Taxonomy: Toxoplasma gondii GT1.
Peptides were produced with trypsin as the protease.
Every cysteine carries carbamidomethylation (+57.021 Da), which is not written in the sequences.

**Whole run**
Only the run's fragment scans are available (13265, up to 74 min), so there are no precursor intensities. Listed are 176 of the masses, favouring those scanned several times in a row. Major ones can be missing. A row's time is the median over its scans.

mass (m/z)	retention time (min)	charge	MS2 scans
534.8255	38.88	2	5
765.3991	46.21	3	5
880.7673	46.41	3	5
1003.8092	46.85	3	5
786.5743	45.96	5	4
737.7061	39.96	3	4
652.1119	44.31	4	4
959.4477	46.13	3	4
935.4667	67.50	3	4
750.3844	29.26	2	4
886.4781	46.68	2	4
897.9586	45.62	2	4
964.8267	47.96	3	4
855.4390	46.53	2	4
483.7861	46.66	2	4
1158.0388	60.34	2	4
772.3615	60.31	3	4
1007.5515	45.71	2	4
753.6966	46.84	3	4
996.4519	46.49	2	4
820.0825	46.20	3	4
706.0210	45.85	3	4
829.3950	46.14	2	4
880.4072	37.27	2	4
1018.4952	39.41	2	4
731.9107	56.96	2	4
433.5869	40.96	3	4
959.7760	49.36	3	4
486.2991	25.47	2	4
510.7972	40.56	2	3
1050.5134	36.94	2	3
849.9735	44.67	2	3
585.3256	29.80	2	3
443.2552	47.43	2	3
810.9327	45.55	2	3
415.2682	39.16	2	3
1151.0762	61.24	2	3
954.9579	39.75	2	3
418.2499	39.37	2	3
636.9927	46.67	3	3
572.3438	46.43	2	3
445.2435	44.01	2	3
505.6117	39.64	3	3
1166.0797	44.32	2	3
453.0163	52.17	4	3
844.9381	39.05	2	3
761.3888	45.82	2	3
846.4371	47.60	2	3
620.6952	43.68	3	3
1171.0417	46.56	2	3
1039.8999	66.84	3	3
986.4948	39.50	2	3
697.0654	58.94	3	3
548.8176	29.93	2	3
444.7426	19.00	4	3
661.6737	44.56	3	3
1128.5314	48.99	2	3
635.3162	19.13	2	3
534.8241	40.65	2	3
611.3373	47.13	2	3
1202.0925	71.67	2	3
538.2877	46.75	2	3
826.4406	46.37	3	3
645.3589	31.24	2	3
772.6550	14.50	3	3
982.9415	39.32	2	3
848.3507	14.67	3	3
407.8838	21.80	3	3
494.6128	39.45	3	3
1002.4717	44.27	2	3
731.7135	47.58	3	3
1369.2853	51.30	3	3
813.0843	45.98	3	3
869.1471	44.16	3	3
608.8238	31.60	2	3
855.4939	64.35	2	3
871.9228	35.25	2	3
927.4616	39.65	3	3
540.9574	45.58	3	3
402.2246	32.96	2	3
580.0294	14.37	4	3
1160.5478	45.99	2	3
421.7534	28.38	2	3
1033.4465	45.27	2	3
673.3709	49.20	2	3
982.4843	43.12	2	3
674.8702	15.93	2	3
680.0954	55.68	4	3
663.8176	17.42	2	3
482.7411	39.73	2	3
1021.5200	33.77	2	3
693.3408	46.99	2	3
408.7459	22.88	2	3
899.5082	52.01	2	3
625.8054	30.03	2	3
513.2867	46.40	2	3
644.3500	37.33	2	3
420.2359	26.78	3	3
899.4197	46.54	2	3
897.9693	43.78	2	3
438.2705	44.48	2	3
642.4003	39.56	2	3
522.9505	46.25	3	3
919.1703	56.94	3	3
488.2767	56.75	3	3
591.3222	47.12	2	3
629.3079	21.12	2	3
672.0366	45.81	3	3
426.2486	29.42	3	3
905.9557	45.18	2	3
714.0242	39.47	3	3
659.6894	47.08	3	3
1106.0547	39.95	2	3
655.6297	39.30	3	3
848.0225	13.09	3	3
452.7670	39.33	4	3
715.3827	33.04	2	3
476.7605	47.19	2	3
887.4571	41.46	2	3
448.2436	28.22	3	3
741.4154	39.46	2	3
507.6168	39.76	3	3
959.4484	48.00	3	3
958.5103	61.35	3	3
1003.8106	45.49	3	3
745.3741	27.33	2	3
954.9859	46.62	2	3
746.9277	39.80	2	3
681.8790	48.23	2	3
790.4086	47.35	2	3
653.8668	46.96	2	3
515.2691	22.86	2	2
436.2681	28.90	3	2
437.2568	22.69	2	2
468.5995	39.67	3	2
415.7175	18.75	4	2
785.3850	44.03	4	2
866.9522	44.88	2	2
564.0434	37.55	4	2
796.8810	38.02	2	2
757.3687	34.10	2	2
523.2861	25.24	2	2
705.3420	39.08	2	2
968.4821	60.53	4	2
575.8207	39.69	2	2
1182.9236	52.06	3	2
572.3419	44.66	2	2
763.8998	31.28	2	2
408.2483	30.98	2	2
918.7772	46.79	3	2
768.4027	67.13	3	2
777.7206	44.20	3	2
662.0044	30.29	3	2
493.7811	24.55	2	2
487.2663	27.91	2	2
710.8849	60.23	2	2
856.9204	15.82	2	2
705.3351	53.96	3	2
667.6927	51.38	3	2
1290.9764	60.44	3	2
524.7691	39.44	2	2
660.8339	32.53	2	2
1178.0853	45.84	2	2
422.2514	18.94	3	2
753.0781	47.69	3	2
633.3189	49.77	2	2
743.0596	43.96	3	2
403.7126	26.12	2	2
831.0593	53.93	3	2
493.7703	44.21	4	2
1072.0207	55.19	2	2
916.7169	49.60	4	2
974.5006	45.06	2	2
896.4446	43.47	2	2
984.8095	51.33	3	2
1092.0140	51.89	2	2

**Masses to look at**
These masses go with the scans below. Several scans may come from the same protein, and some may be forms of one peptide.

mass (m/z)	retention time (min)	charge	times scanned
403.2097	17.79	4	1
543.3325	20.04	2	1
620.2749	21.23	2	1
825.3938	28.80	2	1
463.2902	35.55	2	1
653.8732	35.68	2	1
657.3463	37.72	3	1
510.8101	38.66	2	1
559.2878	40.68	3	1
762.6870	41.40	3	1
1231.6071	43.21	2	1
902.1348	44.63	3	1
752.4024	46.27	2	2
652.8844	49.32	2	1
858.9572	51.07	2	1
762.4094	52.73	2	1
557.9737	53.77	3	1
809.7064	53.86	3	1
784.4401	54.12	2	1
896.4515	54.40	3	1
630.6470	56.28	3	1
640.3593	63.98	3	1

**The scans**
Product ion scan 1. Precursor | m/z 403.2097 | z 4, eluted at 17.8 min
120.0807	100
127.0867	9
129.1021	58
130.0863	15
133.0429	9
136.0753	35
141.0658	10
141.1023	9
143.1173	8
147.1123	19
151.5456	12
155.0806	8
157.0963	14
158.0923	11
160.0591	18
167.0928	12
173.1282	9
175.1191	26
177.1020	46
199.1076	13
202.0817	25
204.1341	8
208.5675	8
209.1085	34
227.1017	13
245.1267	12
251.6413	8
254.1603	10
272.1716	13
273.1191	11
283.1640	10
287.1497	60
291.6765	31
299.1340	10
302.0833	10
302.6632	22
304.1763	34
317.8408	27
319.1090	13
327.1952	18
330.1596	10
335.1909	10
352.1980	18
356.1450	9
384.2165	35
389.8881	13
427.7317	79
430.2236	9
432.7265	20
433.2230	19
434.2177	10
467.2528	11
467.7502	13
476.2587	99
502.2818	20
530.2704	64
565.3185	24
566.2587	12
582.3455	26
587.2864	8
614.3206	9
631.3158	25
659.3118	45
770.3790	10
Interpreted peaks: y1 +R at 175.12, y2 +P at 272.17, y5 +PGR at 582.35, y5++ at 291.68, y6++ +A at 327.20, y7++ +N at 384.22, y8++ +S at 427.73, y9++ +P at 476.26, y9+++ at 317.84, b2 +FR at 304.18, b4 +PE at 530.27, b5 +E at 659.31, b5++ at 330.16, y1-NH3 at 158.09, y2-H2O at 254.16, y5-NH3 at 565.32, y5-NH3++ at 283.16, y9-H2O++ at 467.25, y9-NH3++ at 467.75, b2-NH3 at 287.15, a5 at 631.32, internal PG-CO at 127.09, internal PG at 155.08, internal PE-CO at 199.11, internal SN at 202.08, internal PE at 227.10, internal SNA at 273.12, internal PSN at 299.13, internal PEE at 356.15, immonium F at 120.08
Candidate: FRPEEPSNAPGRPR - very strong, 99%

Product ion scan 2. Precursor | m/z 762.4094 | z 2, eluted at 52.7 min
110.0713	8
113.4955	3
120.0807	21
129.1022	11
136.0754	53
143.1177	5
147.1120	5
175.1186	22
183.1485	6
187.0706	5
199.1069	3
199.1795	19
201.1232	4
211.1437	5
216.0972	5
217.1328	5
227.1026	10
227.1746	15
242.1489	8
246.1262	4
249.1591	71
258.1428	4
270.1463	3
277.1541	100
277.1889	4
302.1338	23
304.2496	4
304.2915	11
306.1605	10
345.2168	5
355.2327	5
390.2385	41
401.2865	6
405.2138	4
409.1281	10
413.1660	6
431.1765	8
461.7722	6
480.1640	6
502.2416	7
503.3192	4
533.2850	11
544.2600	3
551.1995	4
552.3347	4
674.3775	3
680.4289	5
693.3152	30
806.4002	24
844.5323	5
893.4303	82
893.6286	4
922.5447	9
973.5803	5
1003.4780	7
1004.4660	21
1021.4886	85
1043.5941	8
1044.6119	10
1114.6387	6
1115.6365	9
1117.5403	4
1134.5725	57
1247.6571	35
Interpreted peaks: y1 +R at 175.12, y2 +M at 306.16, y4 +NI at 533.29, y5 +C at 693.32, y6 +L at 806.40, y7 +S at 893.43, y8 +Q at 1021.49, y9 +L at 1134.57, y10 +L at 1247.66, b2 +YL at 277.15, b3 +L at 390.24, b4 +L at 503.32, y8-H2O at 1003.48, y8-NH3 at 1004.47, y8-H2O++ at 502.24, y9-NH3 at 1117.54, a2 at 249.16, internal LL-CO at 199.18, internal SL at 201.12, internal QS at 216.10, internal LL at 227.17, internal LQ at 242.15, internal LLQ at 355.23, immonium Y at 136.08
Candidate: YLLLQSLCNIMR - very strong, 99%

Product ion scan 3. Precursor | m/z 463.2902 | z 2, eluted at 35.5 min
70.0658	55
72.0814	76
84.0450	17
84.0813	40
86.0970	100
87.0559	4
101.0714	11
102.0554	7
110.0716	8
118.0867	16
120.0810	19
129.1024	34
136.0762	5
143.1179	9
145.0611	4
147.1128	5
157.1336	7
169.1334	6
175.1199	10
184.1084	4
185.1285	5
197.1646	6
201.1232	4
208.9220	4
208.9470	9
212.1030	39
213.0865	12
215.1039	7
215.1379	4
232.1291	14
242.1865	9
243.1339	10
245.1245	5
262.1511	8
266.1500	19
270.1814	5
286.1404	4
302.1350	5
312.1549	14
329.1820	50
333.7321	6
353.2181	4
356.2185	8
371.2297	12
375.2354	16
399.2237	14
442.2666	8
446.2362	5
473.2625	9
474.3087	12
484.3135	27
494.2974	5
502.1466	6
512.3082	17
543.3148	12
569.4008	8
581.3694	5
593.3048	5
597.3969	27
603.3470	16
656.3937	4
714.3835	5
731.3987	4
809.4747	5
Interpreted peaks: y1 +V at 118.09, y2 +N at 232.13, y3 +P at 329.18, y4 +L at 442.27, b2 +LK at 242.19, b3 +E at 371.23, b4 +L at 484.31, b5 +L at 597.40, y2-NH3 at 215.10, y3-NH3 at 312.15, b3-H2O at 353.22, a5 at 569.40, internal PN-CO at 184.11, internal PN at 212.10, internal EL-CO at 215.14, internal EL at 243.13, internal ELL at 356.22, immonium P at 70.07, immonium V at 72.08, immonium E-H2O at 84.05, immonium K-NH3 at 84.08, immonium L/I at 86.10, immonium N at 87.06, immonium E at 102.06
Candidate: LKELLPNV - very strong, 99%
Probably mixed in: KITEALQEVLSR [z=3] - y1 at 175.12, y2 at 262.15, y3 at 375.24, b5 at 543.31, y5 at 603.35, b6 at 656.39

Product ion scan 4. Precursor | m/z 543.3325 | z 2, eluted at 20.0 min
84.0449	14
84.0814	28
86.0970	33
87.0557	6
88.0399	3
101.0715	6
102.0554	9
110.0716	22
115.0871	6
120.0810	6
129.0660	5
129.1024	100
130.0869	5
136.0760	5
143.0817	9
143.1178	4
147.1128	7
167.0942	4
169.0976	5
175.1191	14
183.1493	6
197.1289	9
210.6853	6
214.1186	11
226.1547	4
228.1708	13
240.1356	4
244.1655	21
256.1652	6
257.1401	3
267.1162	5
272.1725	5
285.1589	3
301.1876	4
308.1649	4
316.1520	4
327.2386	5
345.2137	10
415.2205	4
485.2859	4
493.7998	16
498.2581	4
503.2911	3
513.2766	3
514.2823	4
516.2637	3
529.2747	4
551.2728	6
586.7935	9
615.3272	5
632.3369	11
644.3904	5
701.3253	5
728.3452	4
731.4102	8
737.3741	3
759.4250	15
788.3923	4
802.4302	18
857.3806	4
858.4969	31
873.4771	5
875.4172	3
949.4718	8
Interpreted peaks: y1 +K at 147.11, y2 +P at 244.17, y3 +T at 345.21, y7 at 759.43, y8 +V at 858.50, y9++ +K at 493.80, b2 +VK at 228.17, b3 +V at 327.24, y1-H2O at 129.10, y1-NH3 at 130.09, y2-H2O at 226.15, y9-NH3++ at 485.29, internal VDT at 316.15, internal VDTV at 415.22, immonium K-NH3 at 84.08, immonium D at 88.04
Candidate: VKVDTVVTPK - very strong, 99%
Probably mixed in: AAAAAVEQTVR [z=2] - b2 at 143.08, y1 at 175.12, b3 at 214.12, y4 at 503.29, y5 at 632.34, y6 at 731.41, y8 at 873.48

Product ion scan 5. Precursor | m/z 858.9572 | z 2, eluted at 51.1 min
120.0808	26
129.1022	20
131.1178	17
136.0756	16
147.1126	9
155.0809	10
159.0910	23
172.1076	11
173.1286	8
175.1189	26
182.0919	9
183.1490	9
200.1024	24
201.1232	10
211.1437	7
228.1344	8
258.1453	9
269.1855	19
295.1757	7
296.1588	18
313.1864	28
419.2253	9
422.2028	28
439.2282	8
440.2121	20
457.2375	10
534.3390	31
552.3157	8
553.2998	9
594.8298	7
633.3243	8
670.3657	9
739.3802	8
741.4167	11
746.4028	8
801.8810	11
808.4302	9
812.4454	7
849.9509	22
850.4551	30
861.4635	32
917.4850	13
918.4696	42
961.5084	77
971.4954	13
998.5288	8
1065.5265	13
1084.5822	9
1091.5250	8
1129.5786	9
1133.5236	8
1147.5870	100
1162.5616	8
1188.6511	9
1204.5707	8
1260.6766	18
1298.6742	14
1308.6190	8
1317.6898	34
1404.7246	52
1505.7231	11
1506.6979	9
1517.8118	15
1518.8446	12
Interpreted peaks: y1 +R at 175.12, y4 +FLV at 534.34, y8 at 961.51, y9 +W at 1147.59, y10 +L at 1260.68, y11 +G at 1317.69, y12 +S at 1404.72, y13 +L at 1517.81, b2 +QA at 200.10, b3 +L at 313.19, b5 +SG at 457.24, y9-H2O at 1129.58, b2-H2O at 182.09, b3-H2O at 295.18, b3-NH3 at 296.16, b5-H2O at 439.23, b5-NH3 at 440.21, b6-H2O at 552.32, b6-NH3 at 553.30, b7-NH3 at 739.38, a2 at 172.11, precursor-H2O++ at 849.95, internal LS-CO at 173.13, internal LS at 201.12, internal LSG at 258.15, immonium F at 120.08, immonium W at 159.09, precursor-H2O++ M+1 at 850.46
Candidate: QALSGLWTPNDFLVR - very strong, 99%

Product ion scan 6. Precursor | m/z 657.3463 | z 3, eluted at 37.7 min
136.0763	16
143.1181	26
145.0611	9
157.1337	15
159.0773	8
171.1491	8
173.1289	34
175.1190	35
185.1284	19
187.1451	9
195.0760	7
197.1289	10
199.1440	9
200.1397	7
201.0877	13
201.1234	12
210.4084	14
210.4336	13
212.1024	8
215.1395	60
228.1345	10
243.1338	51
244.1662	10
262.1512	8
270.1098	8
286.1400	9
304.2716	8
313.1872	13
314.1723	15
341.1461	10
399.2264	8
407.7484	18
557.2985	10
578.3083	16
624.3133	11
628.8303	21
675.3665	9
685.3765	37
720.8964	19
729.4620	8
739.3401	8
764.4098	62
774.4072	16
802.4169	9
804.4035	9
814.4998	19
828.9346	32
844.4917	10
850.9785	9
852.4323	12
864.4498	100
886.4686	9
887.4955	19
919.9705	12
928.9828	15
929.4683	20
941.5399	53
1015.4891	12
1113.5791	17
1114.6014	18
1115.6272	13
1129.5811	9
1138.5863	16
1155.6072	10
Interpreted peaks: y1 +R at 175.12, y6 at 814.50, y6++ at 407.75, y9 +PED at 1155.61, y9++ at 578.31, y10++ +T at 628.83, y11++ +L at 685.38, y12++ +A at 720.90, y13++ +S at 764.41, y14++ +E at 828.93, y15++ +A at 864.45, y16++ +E at 928.98, b2 +LE at 243.13, b3 +A at 314.17, y9-NH3 at 1138.59, y16-H2O++ at 919.97, a2 at 215.14, internal AL-CO at 157.13, internal SA at 159.08, internal AL at 185.13, internal EA at 201.09
Candidate: LEAESALTPEDLEQLRR - very strong, 99%

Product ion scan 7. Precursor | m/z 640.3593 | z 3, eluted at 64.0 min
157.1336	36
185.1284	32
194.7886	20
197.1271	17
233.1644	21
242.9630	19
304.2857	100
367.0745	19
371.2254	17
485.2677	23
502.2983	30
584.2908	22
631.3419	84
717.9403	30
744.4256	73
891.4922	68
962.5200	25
Interpreted peaks: y4 at 502.30, y5 +E at 631.34, y6 +L at 744.43, y7 +F at 891.49, b2 +AL at 185.13, y4-NH3 at 485.27, a2 at 157.13
Candidate: ALLNPTSLFAFLEQNIK - strong, 90%

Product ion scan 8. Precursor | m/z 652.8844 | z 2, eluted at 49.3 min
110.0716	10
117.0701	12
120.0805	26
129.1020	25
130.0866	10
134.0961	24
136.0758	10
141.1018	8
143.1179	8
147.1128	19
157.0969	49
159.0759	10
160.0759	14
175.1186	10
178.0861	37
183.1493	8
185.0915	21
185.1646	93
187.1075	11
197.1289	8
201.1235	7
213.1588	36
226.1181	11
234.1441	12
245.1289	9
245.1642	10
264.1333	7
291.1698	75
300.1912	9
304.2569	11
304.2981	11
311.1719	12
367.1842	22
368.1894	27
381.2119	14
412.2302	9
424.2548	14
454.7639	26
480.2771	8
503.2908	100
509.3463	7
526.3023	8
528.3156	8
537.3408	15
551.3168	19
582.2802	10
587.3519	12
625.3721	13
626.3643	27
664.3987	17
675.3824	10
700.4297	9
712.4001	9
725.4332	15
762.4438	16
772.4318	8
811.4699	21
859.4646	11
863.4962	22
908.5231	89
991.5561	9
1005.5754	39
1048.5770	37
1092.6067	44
Interpreted peaks: y1 +K at 147.11, y2 +S at 234.14, y3 +F at 381.21, y4 +V at 480.28, y5 +A at 551.32, y6 +I at 664.40, y7 +F at 811.47, y8 +P at 908.52, y8++ at 454.76, y9 +P at 1005.58, y9++ at 503.29, y10 +S at 1092.61, b2 +LV at 213.16, b3 +S at 300.19, y1-H2O at 129.10, y1-NH3 at 130.09, a2 at 185.16, internal SP-CO at 157.10, internal SP at 185.09, internal VS at 187.11, internal PF at 245.13, internal PPFIA at 526.30, internal PFIAV at 528.32, internal PPFIAV at 625.37, internal PFIAVF at 675.38, immonium F at 120.08
Candidate: LVSPPFIAVFSK - very strong, 99%
Probably mixed in: IPVNIPQLGADLVTIAGHK [z=3] - y4 at 412.23, b4 at 424.25, b5 at 537.34, y6 at 626.36, y7 at 725.43, b7 at 762.44

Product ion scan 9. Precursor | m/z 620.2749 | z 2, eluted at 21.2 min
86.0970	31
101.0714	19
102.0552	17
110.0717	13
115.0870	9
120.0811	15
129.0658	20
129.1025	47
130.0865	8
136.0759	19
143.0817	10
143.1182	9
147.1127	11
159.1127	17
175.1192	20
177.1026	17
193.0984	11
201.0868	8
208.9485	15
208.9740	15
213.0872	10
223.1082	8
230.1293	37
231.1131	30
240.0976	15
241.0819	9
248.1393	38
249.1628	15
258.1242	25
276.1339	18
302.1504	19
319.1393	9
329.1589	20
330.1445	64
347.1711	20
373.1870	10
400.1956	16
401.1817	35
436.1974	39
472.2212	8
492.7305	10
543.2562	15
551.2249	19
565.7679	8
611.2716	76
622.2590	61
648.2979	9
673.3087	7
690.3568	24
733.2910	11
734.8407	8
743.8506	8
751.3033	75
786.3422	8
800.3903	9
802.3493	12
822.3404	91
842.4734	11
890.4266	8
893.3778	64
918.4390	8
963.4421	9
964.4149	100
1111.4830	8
Interpreted peaks: y1 +R at 175.12, y3 +CT at 436.20, y4 +D at 551.22, y5 +A at 622.26, y6 +E at 751.30, y7 +A at 822.34, y8 +A at 893.38, y9 +A at 964.41, y10 +F at 1111.48, b2 +QF at 276.13, b3 +A at 347.17, y6-H2O at 733.29, b2-H2O at 258.12, b3-H2O at 329.16, b3-NH3 at 330.14, b4-H2O at 400.20, b4-NH3 at 401.18, b5-NH3 at 472.22, b8-H2O at 786.34, a1 at 101.07, a2 at 248.14, precursor-H2O++ at 611.27, internal AA-CO at 115.09, internal AA at 143.08, internal AE at 201.09, immonium E at 102.06, immonium F at 120.08
Candidate: QFAAAEADCTR - very strong, 99%

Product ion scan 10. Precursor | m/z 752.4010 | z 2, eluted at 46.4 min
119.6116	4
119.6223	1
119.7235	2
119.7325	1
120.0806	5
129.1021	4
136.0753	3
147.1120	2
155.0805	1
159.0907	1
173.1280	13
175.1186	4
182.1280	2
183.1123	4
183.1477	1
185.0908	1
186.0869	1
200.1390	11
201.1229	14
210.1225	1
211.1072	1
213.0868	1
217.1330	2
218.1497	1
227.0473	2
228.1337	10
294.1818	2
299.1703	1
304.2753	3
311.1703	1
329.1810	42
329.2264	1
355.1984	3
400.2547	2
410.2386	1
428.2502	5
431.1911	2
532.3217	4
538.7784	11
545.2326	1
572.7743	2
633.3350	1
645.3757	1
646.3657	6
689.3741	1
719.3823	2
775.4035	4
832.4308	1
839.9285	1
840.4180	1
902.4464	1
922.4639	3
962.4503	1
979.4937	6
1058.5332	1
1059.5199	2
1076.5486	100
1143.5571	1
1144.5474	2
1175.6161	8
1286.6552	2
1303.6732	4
Interpreted peaks: y1 +R at 175.12, y4 +PFL at 532.32, y5 +N at 646.37, y6 +E at 775.40, y8 +GF at 979.49, y9 +P at 1076.55, y9++ at 538.78, y10 +V at 1175.62, y11 +Q at 1303.67, b2 +TV at 201.12, b3 +Q at 329.18, b4 +V at 428.25, y9-H2O at 1058.53, y9-NH3 at 1059.52, y11-NH3 at 1286.66, b2-H2O at 183.11, b3-H2O at 311.17, b4-H2O at 410.24, b8-H2O at 840.42, a2 at 173.13, a4 at 400.25, internal PG at 155.08, internal VQ-CO at 200.14, internal VQ at 228.13, internal PGFE at 431.19, internal PGFEN at 545.23, immonium F at 120.08
Candidate: TVQVPGFENPFLR - very strong, 99%

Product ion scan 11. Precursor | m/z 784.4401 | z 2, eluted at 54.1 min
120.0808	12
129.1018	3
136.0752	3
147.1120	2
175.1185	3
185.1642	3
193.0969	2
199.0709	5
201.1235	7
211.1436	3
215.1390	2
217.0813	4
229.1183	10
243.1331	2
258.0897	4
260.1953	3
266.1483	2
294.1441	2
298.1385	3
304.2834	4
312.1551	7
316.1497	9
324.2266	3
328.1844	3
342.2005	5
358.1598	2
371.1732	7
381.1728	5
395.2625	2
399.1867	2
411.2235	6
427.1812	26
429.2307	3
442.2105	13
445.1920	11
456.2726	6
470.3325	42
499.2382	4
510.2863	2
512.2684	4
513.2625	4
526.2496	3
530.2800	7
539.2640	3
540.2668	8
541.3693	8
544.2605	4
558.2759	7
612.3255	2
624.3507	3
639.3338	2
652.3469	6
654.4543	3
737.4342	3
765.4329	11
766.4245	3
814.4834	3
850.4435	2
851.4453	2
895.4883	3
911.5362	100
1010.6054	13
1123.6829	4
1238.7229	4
Interpreted peaks: y1 +K at 147.11, y2 +L at 260.20, y4 +PL at 470.33, y5 +A at 541.37, y6 +L at 654.45, y7 +C at 814.48, y8 +P at 911.54, y8++ at 456.27, y9 +V at 1010.61, y10 +L at 1123.68, y11 +D at 1238.72, b2 +ES at 217.08, b4 +LD at 445.19, b5 +L at 558.28, y1-H2O at 129.10, b2-H2O at 199.07, b3-H2O at 312.16, b4-H2O at 427.18, b5-H2O at 540.27, b6-H2O at 639.33, a5 at 530.28, internal SL at 201.12, internal PL at 211.14, internal LD at 229.12, internal PC at 258.09, internal SLD-H2O at 298.14, internal SLD at 316.15, internal PLL at 324.23, internal DLV at 328.18, internal LDL at 342.20, internal PCL at 371.17, internal LAPL at 395.26, internal SLDL at 429.23, internal PCLA at 442.21, internal PCLAP at 539.26, internal PCLAPL at 652.35
Candidate: ESLDLVPCLAPLLK - very strong, 99%

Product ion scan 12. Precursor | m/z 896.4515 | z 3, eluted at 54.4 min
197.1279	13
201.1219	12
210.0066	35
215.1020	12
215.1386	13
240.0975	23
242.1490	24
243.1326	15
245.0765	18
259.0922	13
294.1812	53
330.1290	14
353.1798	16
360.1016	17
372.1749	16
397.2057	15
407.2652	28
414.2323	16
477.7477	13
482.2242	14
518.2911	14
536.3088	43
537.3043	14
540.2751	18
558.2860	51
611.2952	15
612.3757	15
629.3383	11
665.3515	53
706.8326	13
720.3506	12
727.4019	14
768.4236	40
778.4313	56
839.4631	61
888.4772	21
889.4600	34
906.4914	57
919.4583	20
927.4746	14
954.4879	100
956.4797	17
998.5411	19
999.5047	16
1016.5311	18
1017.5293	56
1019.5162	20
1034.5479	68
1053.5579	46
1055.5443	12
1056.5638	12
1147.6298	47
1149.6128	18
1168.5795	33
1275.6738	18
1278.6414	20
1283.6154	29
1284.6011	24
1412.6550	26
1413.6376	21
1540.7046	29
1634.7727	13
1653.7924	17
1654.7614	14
Interpreted peaks: y2 +FK at 294.18, y3 +L at 407.27, y4 +E at 536.31, y5 +E at 665.35, y6 +L at 778.43, y7 +Q at 906.49, y8 +Q at 1034.55, y9 +L at 1147.63, y10 +Q at 1275.67, y13 +DDE at 1634.77, b4 at 414.23, b6 +GS at 558.29, b8 +PL at 768.42, b9 +A at 839.46, b10 +D at 954.49, b10++ at 477.75, b11 +V at 1053.56, b12 +D at 1168.58, b13 +D at 1283.62, b14 +E at 1412.66, b14++ at 706.83, b15 +Q at 1540.70, b16 +L at 1653.79, y4-H2O at 518.29, y7-H2O at 888.48, y7-NH3 at 889.46, y8-H2O at 1016.53, y8-NH3 at 1017.53, y10-H2O++ at 629.34, b4-NH3 at 397.21, b6-H2O at 540.28, internal DV at 215.10, internal LE-CO at 215.14, internal QL at 242.15, internal LE at 243.13, internal DE at 245.08, internal EE at 259.09, internal DVD at 330.13, internal DDE at 360.10, internal LEE at 372.17
Candidate: KGEVGSPLADVDDEQLQQLEELFK - very strong, 99%

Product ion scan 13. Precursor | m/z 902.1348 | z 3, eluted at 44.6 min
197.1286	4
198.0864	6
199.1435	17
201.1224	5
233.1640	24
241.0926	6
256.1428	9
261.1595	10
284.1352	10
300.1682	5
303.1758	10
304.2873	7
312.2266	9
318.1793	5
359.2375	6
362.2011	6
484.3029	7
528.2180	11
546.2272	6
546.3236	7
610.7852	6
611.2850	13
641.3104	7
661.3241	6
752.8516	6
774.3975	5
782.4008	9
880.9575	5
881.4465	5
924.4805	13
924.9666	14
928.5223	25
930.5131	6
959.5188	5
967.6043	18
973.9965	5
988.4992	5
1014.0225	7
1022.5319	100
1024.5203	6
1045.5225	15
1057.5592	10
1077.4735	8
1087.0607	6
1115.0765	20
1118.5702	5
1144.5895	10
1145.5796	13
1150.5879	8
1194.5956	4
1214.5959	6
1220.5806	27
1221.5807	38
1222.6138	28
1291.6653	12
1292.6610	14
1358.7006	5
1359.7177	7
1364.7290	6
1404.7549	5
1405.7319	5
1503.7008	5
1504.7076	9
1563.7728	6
Interpreted peaks: y3 +ALR at 359.24, y8 at 967.60, y8++ at 484.30, y13++ at 774.40, y15++ +NV at 880.96, y16++ +S at 924.48, y17++ +V at 974.00, y18++ +P at 1022.53, y20++ +GQ at 1115.08, y21++ +A at 1150.59, y23++ +GS at 1222.61, b2 +FI at 261.16, b3 +G at 318.18, b7 at 661.32, y18-NH3++ at 1014.02, b3-H2O at 300.17, a2 at 233.16
Candidate: FIGSAGQPVSNVCAFSDLRPLEALR - strong, 90%

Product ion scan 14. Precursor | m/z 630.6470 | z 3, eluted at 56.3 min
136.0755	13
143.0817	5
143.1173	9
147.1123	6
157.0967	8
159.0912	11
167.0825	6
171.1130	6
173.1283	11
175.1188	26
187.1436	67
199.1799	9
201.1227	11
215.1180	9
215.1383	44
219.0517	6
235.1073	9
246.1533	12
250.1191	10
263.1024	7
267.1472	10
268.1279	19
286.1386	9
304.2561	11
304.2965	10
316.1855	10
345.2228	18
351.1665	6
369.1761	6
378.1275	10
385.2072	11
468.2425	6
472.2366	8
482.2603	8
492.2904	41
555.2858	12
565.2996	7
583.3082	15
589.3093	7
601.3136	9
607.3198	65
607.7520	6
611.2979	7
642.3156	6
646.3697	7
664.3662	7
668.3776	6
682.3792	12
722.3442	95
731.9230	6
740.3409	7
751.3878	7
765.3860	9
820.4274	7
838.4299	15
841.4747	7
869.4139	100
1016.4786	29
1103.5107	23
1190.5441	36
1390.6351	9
Interpreted peaks: y1 +R at 175.12, y2 +A at 246.15, y3 +V at 345.22, y4 +F at 492.29, y5 +D at 607.32, y6 +D at 722.34, y7 +F at 869.41, y8 +F at 1016.48, y9 +S at 1103.51, y10 +S at 1190.54, b2 +TL at 215.14, b3 +T at 316.19, b6 +PST at 601.31, y5-H2O at 589.31, b5-H2O at 482.26, b6-H2O at 583.31, b7-H2O at 682.38, a2 at 187.14, internal VA-CO at 143.12, internal VA at 171.11, internal TV-CO at 173.13, internal TV at 201.12, internal SF at 235.11, internal FD at 263.10, internal TPS-H2O at 268.13, internal TPS at 286.14, internal FDD at 378.13, internal PSTV at 385.21, internal PSTVS at 472.24
Candidate: TLTPSTVSSFFDDFVAR - very strong, 99%

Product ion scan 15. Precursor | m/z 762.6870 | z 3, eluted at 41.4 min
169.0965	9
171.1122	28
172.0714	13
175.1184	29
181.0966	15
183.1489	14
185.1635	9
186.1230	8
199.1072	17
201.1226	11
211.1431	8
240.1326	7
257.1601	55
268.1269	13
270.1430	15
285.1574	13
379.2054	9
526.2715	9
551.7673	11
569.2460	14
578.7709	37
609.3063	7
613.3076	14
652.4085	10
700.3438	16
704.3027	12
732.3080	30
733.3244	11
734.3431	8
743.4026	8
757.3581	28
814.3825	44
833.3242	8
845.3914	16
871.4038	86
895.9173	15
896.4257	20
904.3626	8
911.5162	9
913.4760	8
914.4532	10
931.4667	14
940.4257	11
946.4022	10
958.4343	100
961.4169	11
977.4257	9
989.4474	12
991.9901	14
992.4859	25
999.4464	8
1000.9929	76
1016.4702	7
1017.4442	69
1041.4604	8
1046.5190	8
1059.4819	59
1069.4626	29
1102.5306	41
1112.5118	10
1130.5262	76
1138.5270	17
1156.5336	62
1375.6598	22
Interpreted peaks: y1 +R at 175.12, y3 +GF at 379.21, y4 +F at 526.27, y5 +S at 613.31, y6 +S at 700.34, y7 +G at 757.36, y8 +G at 814.38, y9 +G at 871.40, y10 +S at 958.43, y11 +T at 1059.48, y12 +P at 1156.53, y12++ at 578.77, b5 at 569.25, b6 +Y at 732.31, b7 +L at 845.39, b9 +DG at 1017.44, b10 +L at 1130.53, y10-H2O at 940.43, y12-H2O at 1138.53, b10-H2O at 1112.51, a9 at 989.45, a10 at 1102.53, internal GL at 171.11, internal GGG at 172.07, internal PT-H2O at 181.10, internal LP-CO at 183.15, internal PT at 199.11, internal LP at 211.14
Candidate: LASCHYLDGLPTSGGGSSFGFR - strong, 90%

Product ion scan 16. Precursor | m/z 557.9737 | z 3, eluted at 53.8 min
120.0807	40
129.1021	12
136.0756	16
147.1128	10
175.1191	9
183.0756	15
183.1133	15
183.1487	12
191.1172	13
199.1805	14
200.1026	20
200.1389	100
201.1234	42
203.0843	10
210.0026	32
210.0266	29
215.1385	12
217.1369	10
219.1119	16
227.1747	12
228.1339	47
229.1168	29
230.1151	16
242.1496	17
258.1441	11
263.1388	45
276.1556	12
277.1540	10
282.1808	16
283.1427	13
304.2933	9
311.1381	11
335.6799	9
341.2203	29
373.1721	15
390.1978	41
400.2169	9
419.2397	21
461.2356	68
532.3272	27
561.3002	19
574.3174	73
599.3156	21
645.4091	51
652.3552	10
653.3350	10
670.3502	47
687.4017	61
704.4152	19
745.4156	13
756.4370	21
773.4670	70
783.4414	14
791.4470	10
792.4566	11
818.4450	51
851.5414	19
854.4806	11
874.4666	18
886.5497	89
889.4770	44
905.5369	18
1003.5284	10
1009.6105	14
Interpreted peaks: y1 +K at 147.11, y2 +E at 276.16, y3 +N at 390.20, y4 +A at 461.24, y5 +L at 574.32, y6 +L at 687.40, y7 +M at 818.45, y8 +A at 889.48, b2 +AQ at 200.10, b7 at 599.32, b8 +A at 670.35, b9 +L at 783.44, b10 +A at 854.48, y1-H2O at 129.10, y2-H2O at 258.14, y3-NH3 at 373.17, b2-NH3 at 183.08, internal SAA at 230.12, internal AAV at 242.15
Candidate: AQSAAVAALAMLLANEK - very strong, 99%

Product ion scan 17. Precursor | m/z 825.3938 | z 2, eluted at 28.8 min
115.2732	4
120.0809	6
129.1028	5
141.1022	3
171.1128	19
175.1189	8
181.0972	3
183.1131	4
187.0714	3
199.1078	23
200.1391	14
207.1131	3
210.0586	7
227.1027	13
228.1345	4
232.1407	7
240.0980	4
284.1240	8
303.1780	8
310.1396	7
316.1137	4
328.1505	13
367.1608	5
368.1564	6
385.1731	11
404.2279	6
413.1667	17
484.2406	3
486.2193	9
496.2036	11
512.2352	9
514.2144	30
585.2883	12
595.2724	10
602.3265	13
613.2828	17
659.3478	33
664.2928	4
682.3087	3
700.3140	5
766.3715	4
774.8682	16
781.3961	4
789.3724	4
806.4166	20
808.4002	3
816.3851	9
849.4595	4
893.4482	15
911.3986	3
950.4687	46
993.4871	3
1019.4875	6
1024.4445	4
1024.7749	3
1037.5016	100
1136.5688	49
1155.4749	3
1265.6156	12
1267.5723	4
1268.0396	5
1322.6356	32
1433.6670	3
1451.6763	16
Interpreted peaks: y1 +R at 175.12, y2 +G at 232.14, y3 +A at 303.18, y4 +T at 404.23, y6 +PT at 602.33, y7 +G at 659.35, y8 +F at 806.42, y9 +S at 893.45, y10 +G at 950.47, y11 +S at 1037.50, y12 +V at 1136.57, y13 +E at 1265.62, y14 +G at 1322.64, y15 +E at 1451.68, y16++ +P at 774.87, b2 +TP at 199.11, b3 +E at 328.15, b4 +G at 385.17, b5 +E at 514.21, b6 +V at 613.28, b7 +S at 700.31, y11-H2O at 1019.49, y15-H2O at 1433.67, b2-H2O at 181.10, b3-H2O at 310.14, b4-H2O at 367.16, b5-H2O at 496.20, b6-H2O at 595.27, b7-H2O at 682.31, a2 at 171.11, a5 at 486.22, a6 at 585.29, precursor-H2O++ at 816.39, internal EG at 187.07, internal PE at 227.10, internal PEG at 284.12, internal EGE at 316.11, internal PEGE at 413.17, internal PEGEV at 512.24, immonium F at 120.08
Candidate: TPEGEVSGSFGPTTAGR - very strong, 99%

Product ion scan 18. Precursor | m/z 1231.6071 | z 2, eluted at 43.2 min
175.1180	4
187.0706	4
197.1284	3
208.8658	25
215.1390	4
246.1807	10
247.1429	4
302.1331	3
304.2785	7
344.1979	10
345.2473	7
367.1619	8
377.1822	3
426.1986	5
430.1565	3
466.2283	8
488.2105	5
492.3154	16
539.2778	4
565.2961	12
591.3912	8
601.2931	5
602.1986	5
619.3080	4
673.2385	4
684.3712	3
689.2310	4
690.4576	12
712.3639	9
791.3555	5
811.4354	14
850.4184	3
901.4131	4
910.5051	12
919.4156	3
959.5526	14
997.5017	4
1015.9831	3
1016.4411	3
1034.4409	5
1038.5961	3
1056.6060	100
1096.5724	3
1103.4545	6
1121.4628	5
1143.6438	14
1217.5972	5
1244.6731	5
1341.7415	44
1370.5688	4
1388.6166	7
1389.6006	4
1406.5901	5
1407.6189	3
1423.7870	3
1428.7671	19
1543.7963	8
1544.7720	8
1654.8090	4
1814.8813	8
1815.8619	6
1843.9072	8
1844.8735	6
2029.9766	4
Interpreted peaks: y2 +VK at 246.18, y3 +V at 345.25, y4 +F at 492.32, y5 +V at 591.39, y6 +V at 690.46, y9 +PGD at 959.55, y10 +P at 1056.61, y11 +S at 1143.64, y12 +T at 1244.67, y13 +P at 1341.74, y14 +S at 1428.77, y15 +D at 1543.80, y18 +GDQ at 1843.91, y20 +GE at 2029.98, b2 +IT at 215.14, b6 at 619.31, b8 +GD at 791.36, b9 +Q at 919.42, b10 +D at 1034.44, b11 +S at 1121.46, b14 +PTS at 1406.59, y10-H2O at 1038.60, y16-NH3 at 1654.81, b2-H2O at 197.13, b3-H2O at 344.20, b6-H2O at 601.29, b9-H2O at 901.41, b10-H2O at 1016.44, b11-H2O at 1103.45, internal GE at 187.07, internal VF at 247.14, internal PPGD at 367.16, internal TFAG at 377.18, internal EGDQ at 430.16, internal PPGDV at 466.23, internal PPGDVV at 565.30
Candidate: ITFAGEGDQDSPTSPPGDVVFVVK - very strong, 99%

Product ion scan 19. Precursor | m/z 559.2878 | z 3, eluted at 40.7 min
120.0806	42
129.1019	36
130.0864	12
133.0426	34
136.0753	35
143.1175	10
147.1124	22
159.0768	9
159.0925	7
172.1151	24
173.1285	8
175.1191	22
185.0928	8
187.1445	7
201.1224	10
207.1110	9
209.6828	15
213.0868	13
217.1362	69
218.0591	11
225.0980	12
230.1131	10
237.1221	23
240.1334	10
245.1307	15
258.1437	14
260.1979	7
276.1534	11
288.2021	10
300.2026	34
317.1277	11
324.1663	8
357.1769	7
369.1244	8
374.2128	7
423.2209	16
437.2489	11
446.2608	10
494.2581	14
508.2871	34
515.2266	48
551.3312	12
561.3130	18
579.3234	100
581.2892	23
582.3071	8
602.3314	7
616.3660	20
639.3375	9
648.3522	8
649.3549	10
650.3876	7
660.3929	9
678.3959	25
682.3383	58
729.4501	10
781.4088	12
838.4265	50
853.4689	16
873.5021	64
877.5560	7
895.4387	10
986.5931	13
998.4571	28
Interpreted peaks: y1 +K at 147.11, y2 +E at 276.15, y3 +F at 423.22, y4 +A at 494.26, y5 +S at 581.29, y6 +T at 682.34, y7 +V at 781.41, y9 +CG at 998.46, b2 +HS at 225.10, b3 +V at 324.17, b4 +L at 437.25, b5 +A at 508.29, b6 +A at 579.32, b7 +V at 678.40, b8 +C at 838.43, b9 +G at 895.44, y1-H2O at 129.10, y1-NH3 at 130.09, y2-H2O at 258.14, b6-H2O at 561.31, a6 at 551.33, internal SA at 159.08, internal VT-CO at 173.13, internal VT at 201.12, internal CG at 218.06, internal VCG at 317.13, immonium F at 120.08, immonium C(cam) at 133.04
Candidate: HSVLAAVCGVTSAFEK - very strong, 99%

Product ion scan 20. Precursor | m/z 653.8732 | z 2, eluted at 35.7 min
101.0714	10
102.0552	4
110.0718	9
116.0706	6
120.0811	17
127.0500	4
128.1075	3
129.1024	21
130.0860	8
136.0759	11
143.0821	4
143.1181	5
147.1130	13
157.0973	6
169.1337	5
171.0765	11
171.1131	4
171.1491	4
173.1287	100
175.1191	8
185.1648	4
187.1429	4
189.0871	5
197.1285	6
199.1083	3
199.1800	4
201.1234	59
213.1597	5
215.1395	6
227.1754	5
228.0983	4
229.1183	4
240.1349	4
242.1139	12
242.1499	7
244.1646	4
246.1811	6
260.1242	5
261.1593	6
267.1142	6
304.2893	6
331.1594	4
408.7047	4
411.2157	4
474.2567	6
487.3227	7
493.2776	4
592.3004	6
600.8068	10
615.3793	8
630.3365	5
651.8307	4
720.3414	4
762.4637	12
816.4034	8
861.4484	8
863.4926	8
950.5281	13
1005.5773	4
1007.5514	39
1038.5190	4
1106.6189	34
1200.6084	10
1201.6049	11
Interpreted peaks: y1 +K at 147.11, y2 +V at 246.18, y4 +QI at 487.32, y5 +Q at 615.38, y7 +TF at 863.49, y8 +S at 950.53, y9 +G at 1007.55, y10 +V at 1106.62, b2 +TV at 201.12, y1-H2O at 129.10, y1-NH3 at 130.09, a2 at 173.13, internal VG at 157.10, internal ST-H2O at 171.08, internal IV-CO at 185.16, internal ST at 189.09, internal IV at 213.16, internal QI at 242.15, immonium Q at 101.07, immonium F at 120.08
Candidate: TVVGSTFQQIVK - very strong, 99%

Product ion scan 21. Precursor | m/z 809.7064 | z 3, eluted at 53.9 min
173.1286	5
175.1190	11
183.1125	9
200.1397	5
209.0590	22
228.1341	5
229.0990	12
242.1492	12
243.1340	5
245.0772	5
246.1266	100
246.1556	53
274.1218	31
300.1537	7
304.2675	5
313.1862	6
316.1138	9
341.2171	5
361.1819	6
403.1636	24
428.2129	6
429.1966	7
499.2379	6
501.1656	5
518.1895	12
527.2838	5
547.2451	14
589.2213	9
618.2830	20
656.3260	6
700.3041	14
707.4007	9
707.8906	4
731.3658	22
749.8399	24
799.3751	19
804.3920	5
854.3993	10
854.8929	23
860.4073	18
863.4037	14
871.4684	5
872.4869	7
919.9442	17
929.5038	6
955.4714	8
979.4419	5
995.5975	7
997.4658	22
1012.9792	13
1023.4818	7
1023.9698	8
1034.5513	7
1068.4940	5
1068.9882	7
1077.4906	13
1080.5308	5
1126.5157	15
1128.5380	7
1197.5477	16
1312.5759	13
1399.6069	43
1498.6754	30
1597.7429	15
Interpreted peaks: y1 +R at 175.12, y2 +A at 246.16, y3 +D at 361.18, y5 +GE at 547.25, y6 +A at 618.28, y7 +L at 731.37, y8 +E at 860.41, y9 +H at 997.47, y9++ at 499.24, y10 +E at 1126.52, y11 +A at 1197.55, y12 +D at 1312.58, y13 +S at 1399.61, y13++ at 700.30, y14 +V at 1498.68, y14++ at 749.84, y15 +V at 1597.74, y15++ at 799.38, y16++ +Q at 863.40, y17++ +L at 919.94, y18++ +A at 955.47, y19++ +D at 1012.98, y20++ +E at 1077.49, b2 +CL at 274.12, b3 +E at 403.16, b4 +D at 518.19, b5 +A at 589.22, y16-H2O++ at 854.40, y16-NH3++ at 854.89, y20-H2O++ at 1068.49, y20-NH3++ at 1068.99, a2 at 246.13, internal QV-CO at 200.14, internal QV at 228.13, internal LQ at 242.15, internal LE at 243.13, internal ED at 245.08, internal DAL at 300.15, internal ALQ at 313.19, internal EDA at 316.11, internal LQV at 341.22, internal DALQ at 428.21, internal LEDA at 429.20
Candidate: CLEDALQVVSDAEHELAGEDAR - very strong, 99%

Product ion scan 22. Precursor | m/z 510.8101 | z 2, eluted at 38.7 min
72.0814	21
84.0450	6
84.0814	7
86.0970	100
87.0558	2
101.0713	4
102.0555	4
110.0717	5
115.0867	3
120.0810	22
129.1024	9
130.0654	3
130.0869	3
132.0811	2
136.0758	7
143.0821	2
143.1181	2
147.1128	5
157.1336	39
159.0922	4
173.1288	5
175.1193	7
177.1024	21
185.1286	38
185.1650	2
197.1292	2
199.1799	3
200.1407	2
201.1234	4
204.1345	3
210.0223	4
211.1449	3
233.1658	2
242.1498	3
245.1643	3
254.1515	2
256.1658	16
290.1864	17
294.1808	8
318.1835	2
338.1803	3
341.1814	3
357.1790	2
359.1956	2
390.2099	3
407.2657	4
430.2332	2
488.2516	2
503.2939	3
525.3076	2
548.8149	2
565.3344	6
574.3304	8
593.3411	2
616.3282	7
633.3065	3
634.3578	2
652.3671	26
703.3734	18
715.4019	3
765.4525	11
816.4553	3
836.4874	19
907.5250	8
Interpreted peaks: y1 +K at 147.11, y2 +F at 294.18, y3 +L at 407.27, y5 +GT at 565.33, y6 +S at 652.37, y7 +L at 765.45, y8 +A at 836.49, y9 +A at 907.53, b2 +LA at 185.13, b3 +A at 256.17, y1-H2O at 129.10, y1-NH3 at 130.09, y6-H2O at 634.36, a2 at 157.13, internal AA-CO at 115.09, internal AA at 143.08, internal LS-CO at 173.13, internal LS at 201.12, internal LSGT at 359.20, immonium K-NH3 at 84.08, immonium L/I at 86.10, immonium F at 120.08
Candidate: LAALSGTLFK - very strong, 99%

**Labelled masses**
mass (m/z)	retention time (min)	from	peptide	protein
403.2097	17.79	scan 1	FRPEEPSNAPGRPR	protein disulfide-isomerase (A0A125YVC0)
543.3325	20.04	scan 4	VKVDTVVTPK	Putative heat shock protein 40 (A0A125YIC5)
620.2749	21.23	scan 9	QFAAAEADCTR	Tetratricopeptide repeat-containing protein (S7WGE6)
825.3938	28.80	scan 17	TPEGEVSGSFGPTTAGR	Fumarate hydratase (S7VVH4)
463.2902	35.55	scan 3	LKELLPNV	Putative heat shock protein 40 (A0A125YIC5)
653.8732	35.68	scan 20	TVVGSTFQQIVK	protein disulfide-isomerase (A0A125YVC0)
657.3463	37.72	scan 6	LEAESALTPEDLEQLRR	DNA polymerase epsilon subunit B protein (S7V3L5)
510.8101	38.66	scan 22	LAALSGTLFK	DNA polymerase epsilon subunit B protein (S7V3L5)
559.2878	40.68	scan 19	HSVLAAVCGVTSAFEK	protein disulfide-isomerase (A0A125YVC0)
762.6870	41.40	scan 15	LASCHYLDGLPTSGGGSSFGFR	Fumarate hydratase (S7VVH4)
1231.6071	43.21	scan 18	ITFAGEGDQDSPTSPPGDVVFVVK	Putative heat shock protein 40 (A0A125YIC5)
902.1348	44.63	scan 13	FIGSAGQPVSNVCAFSDLRPLEALR	DNA polymerase epsilon subunit B protein (S7V3L5)
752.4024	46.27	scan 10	TVQVPGFENPFLR	Fumarate hydratase (S7VVH4)
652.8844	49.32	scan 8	LVSPPFIAVFSK	protein disulfide-isomerase (A0A125YVC0)
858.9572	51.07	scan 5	QALSGLWTPNDFLVR	Tetratricopeptide repeat-containing protein (S7WGE6)
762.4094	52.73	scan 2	YLLLQSLCNIMR	Tetratricopeptide repeat-containing protein (S7WGE6)
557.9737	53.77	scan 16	AQSAAVAALAMLLANEK	Tetratricopeptide repeat-containing protein (S7WGE6)
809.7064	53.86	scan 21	CLEDALQVVSDAEHELAGEDAR	Tetratricopeptide repeat-containing protein (S7WGE6)
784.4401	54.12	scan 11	ESLDLVPCLAPLLK	Tetratricopeptide repeat-containing protein (S7WGE6)
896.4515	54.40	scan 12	KGEVGSPLADVDDEQLQQLEELFK	Tetratricopeptide repeat-containing protein (S7WGE6)
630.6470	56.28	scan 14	TLTPSTVSSFFDDFVAR	protein disulfide-isomerase (A0A125YVC0)
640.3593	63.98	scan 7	ALLNPTSLFAFLEQNIK	Fumarate hydratase (S7VVH4)

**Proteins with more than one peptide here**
- Scans 1, 8, 14, 19 and 20: 5 peptides of protein disulfide-isomerase (TGGT1_224060, A0A125YVC0). These scans cover residues 280-291, 381-396, 431-444, 449-465 and 488-499 of its 622 residues.
- Scans 2, 5, 9, 11, 12, 16 and 21: 7 peptides of Tetratricopeptide repeat-containing protein (TGGT1_249480, S7WGE6). These scans cover residues 102-112, 327-341, 451-472, 768-779, 791-814, 933-946 and 1047-1063 of its 1161 residues.
- Scans 3, 4 and 18: 3 peptides of Putative heat shock protein 40 (TGGT1_265310, A0A125YIC5). These scans cover residues 212-235, 278-287 and 329-336 of its 336 residues.
- Scans 6, 13 and 22: 3 peptides of DNA polymerase epsilon subunit B protein (TGGT1_233820, S7V3L5). These scans cover residues 28-44, 142-151 and 479-503 of its 614 residues.
- Scans 7, 10, 15 and 17: 4 peptides of Fumarate hydratase (TGGT1_267330, S7VVH4). These scans cover residues 258-270, 430-446, 476-497 and 662-678 of its 775 residues.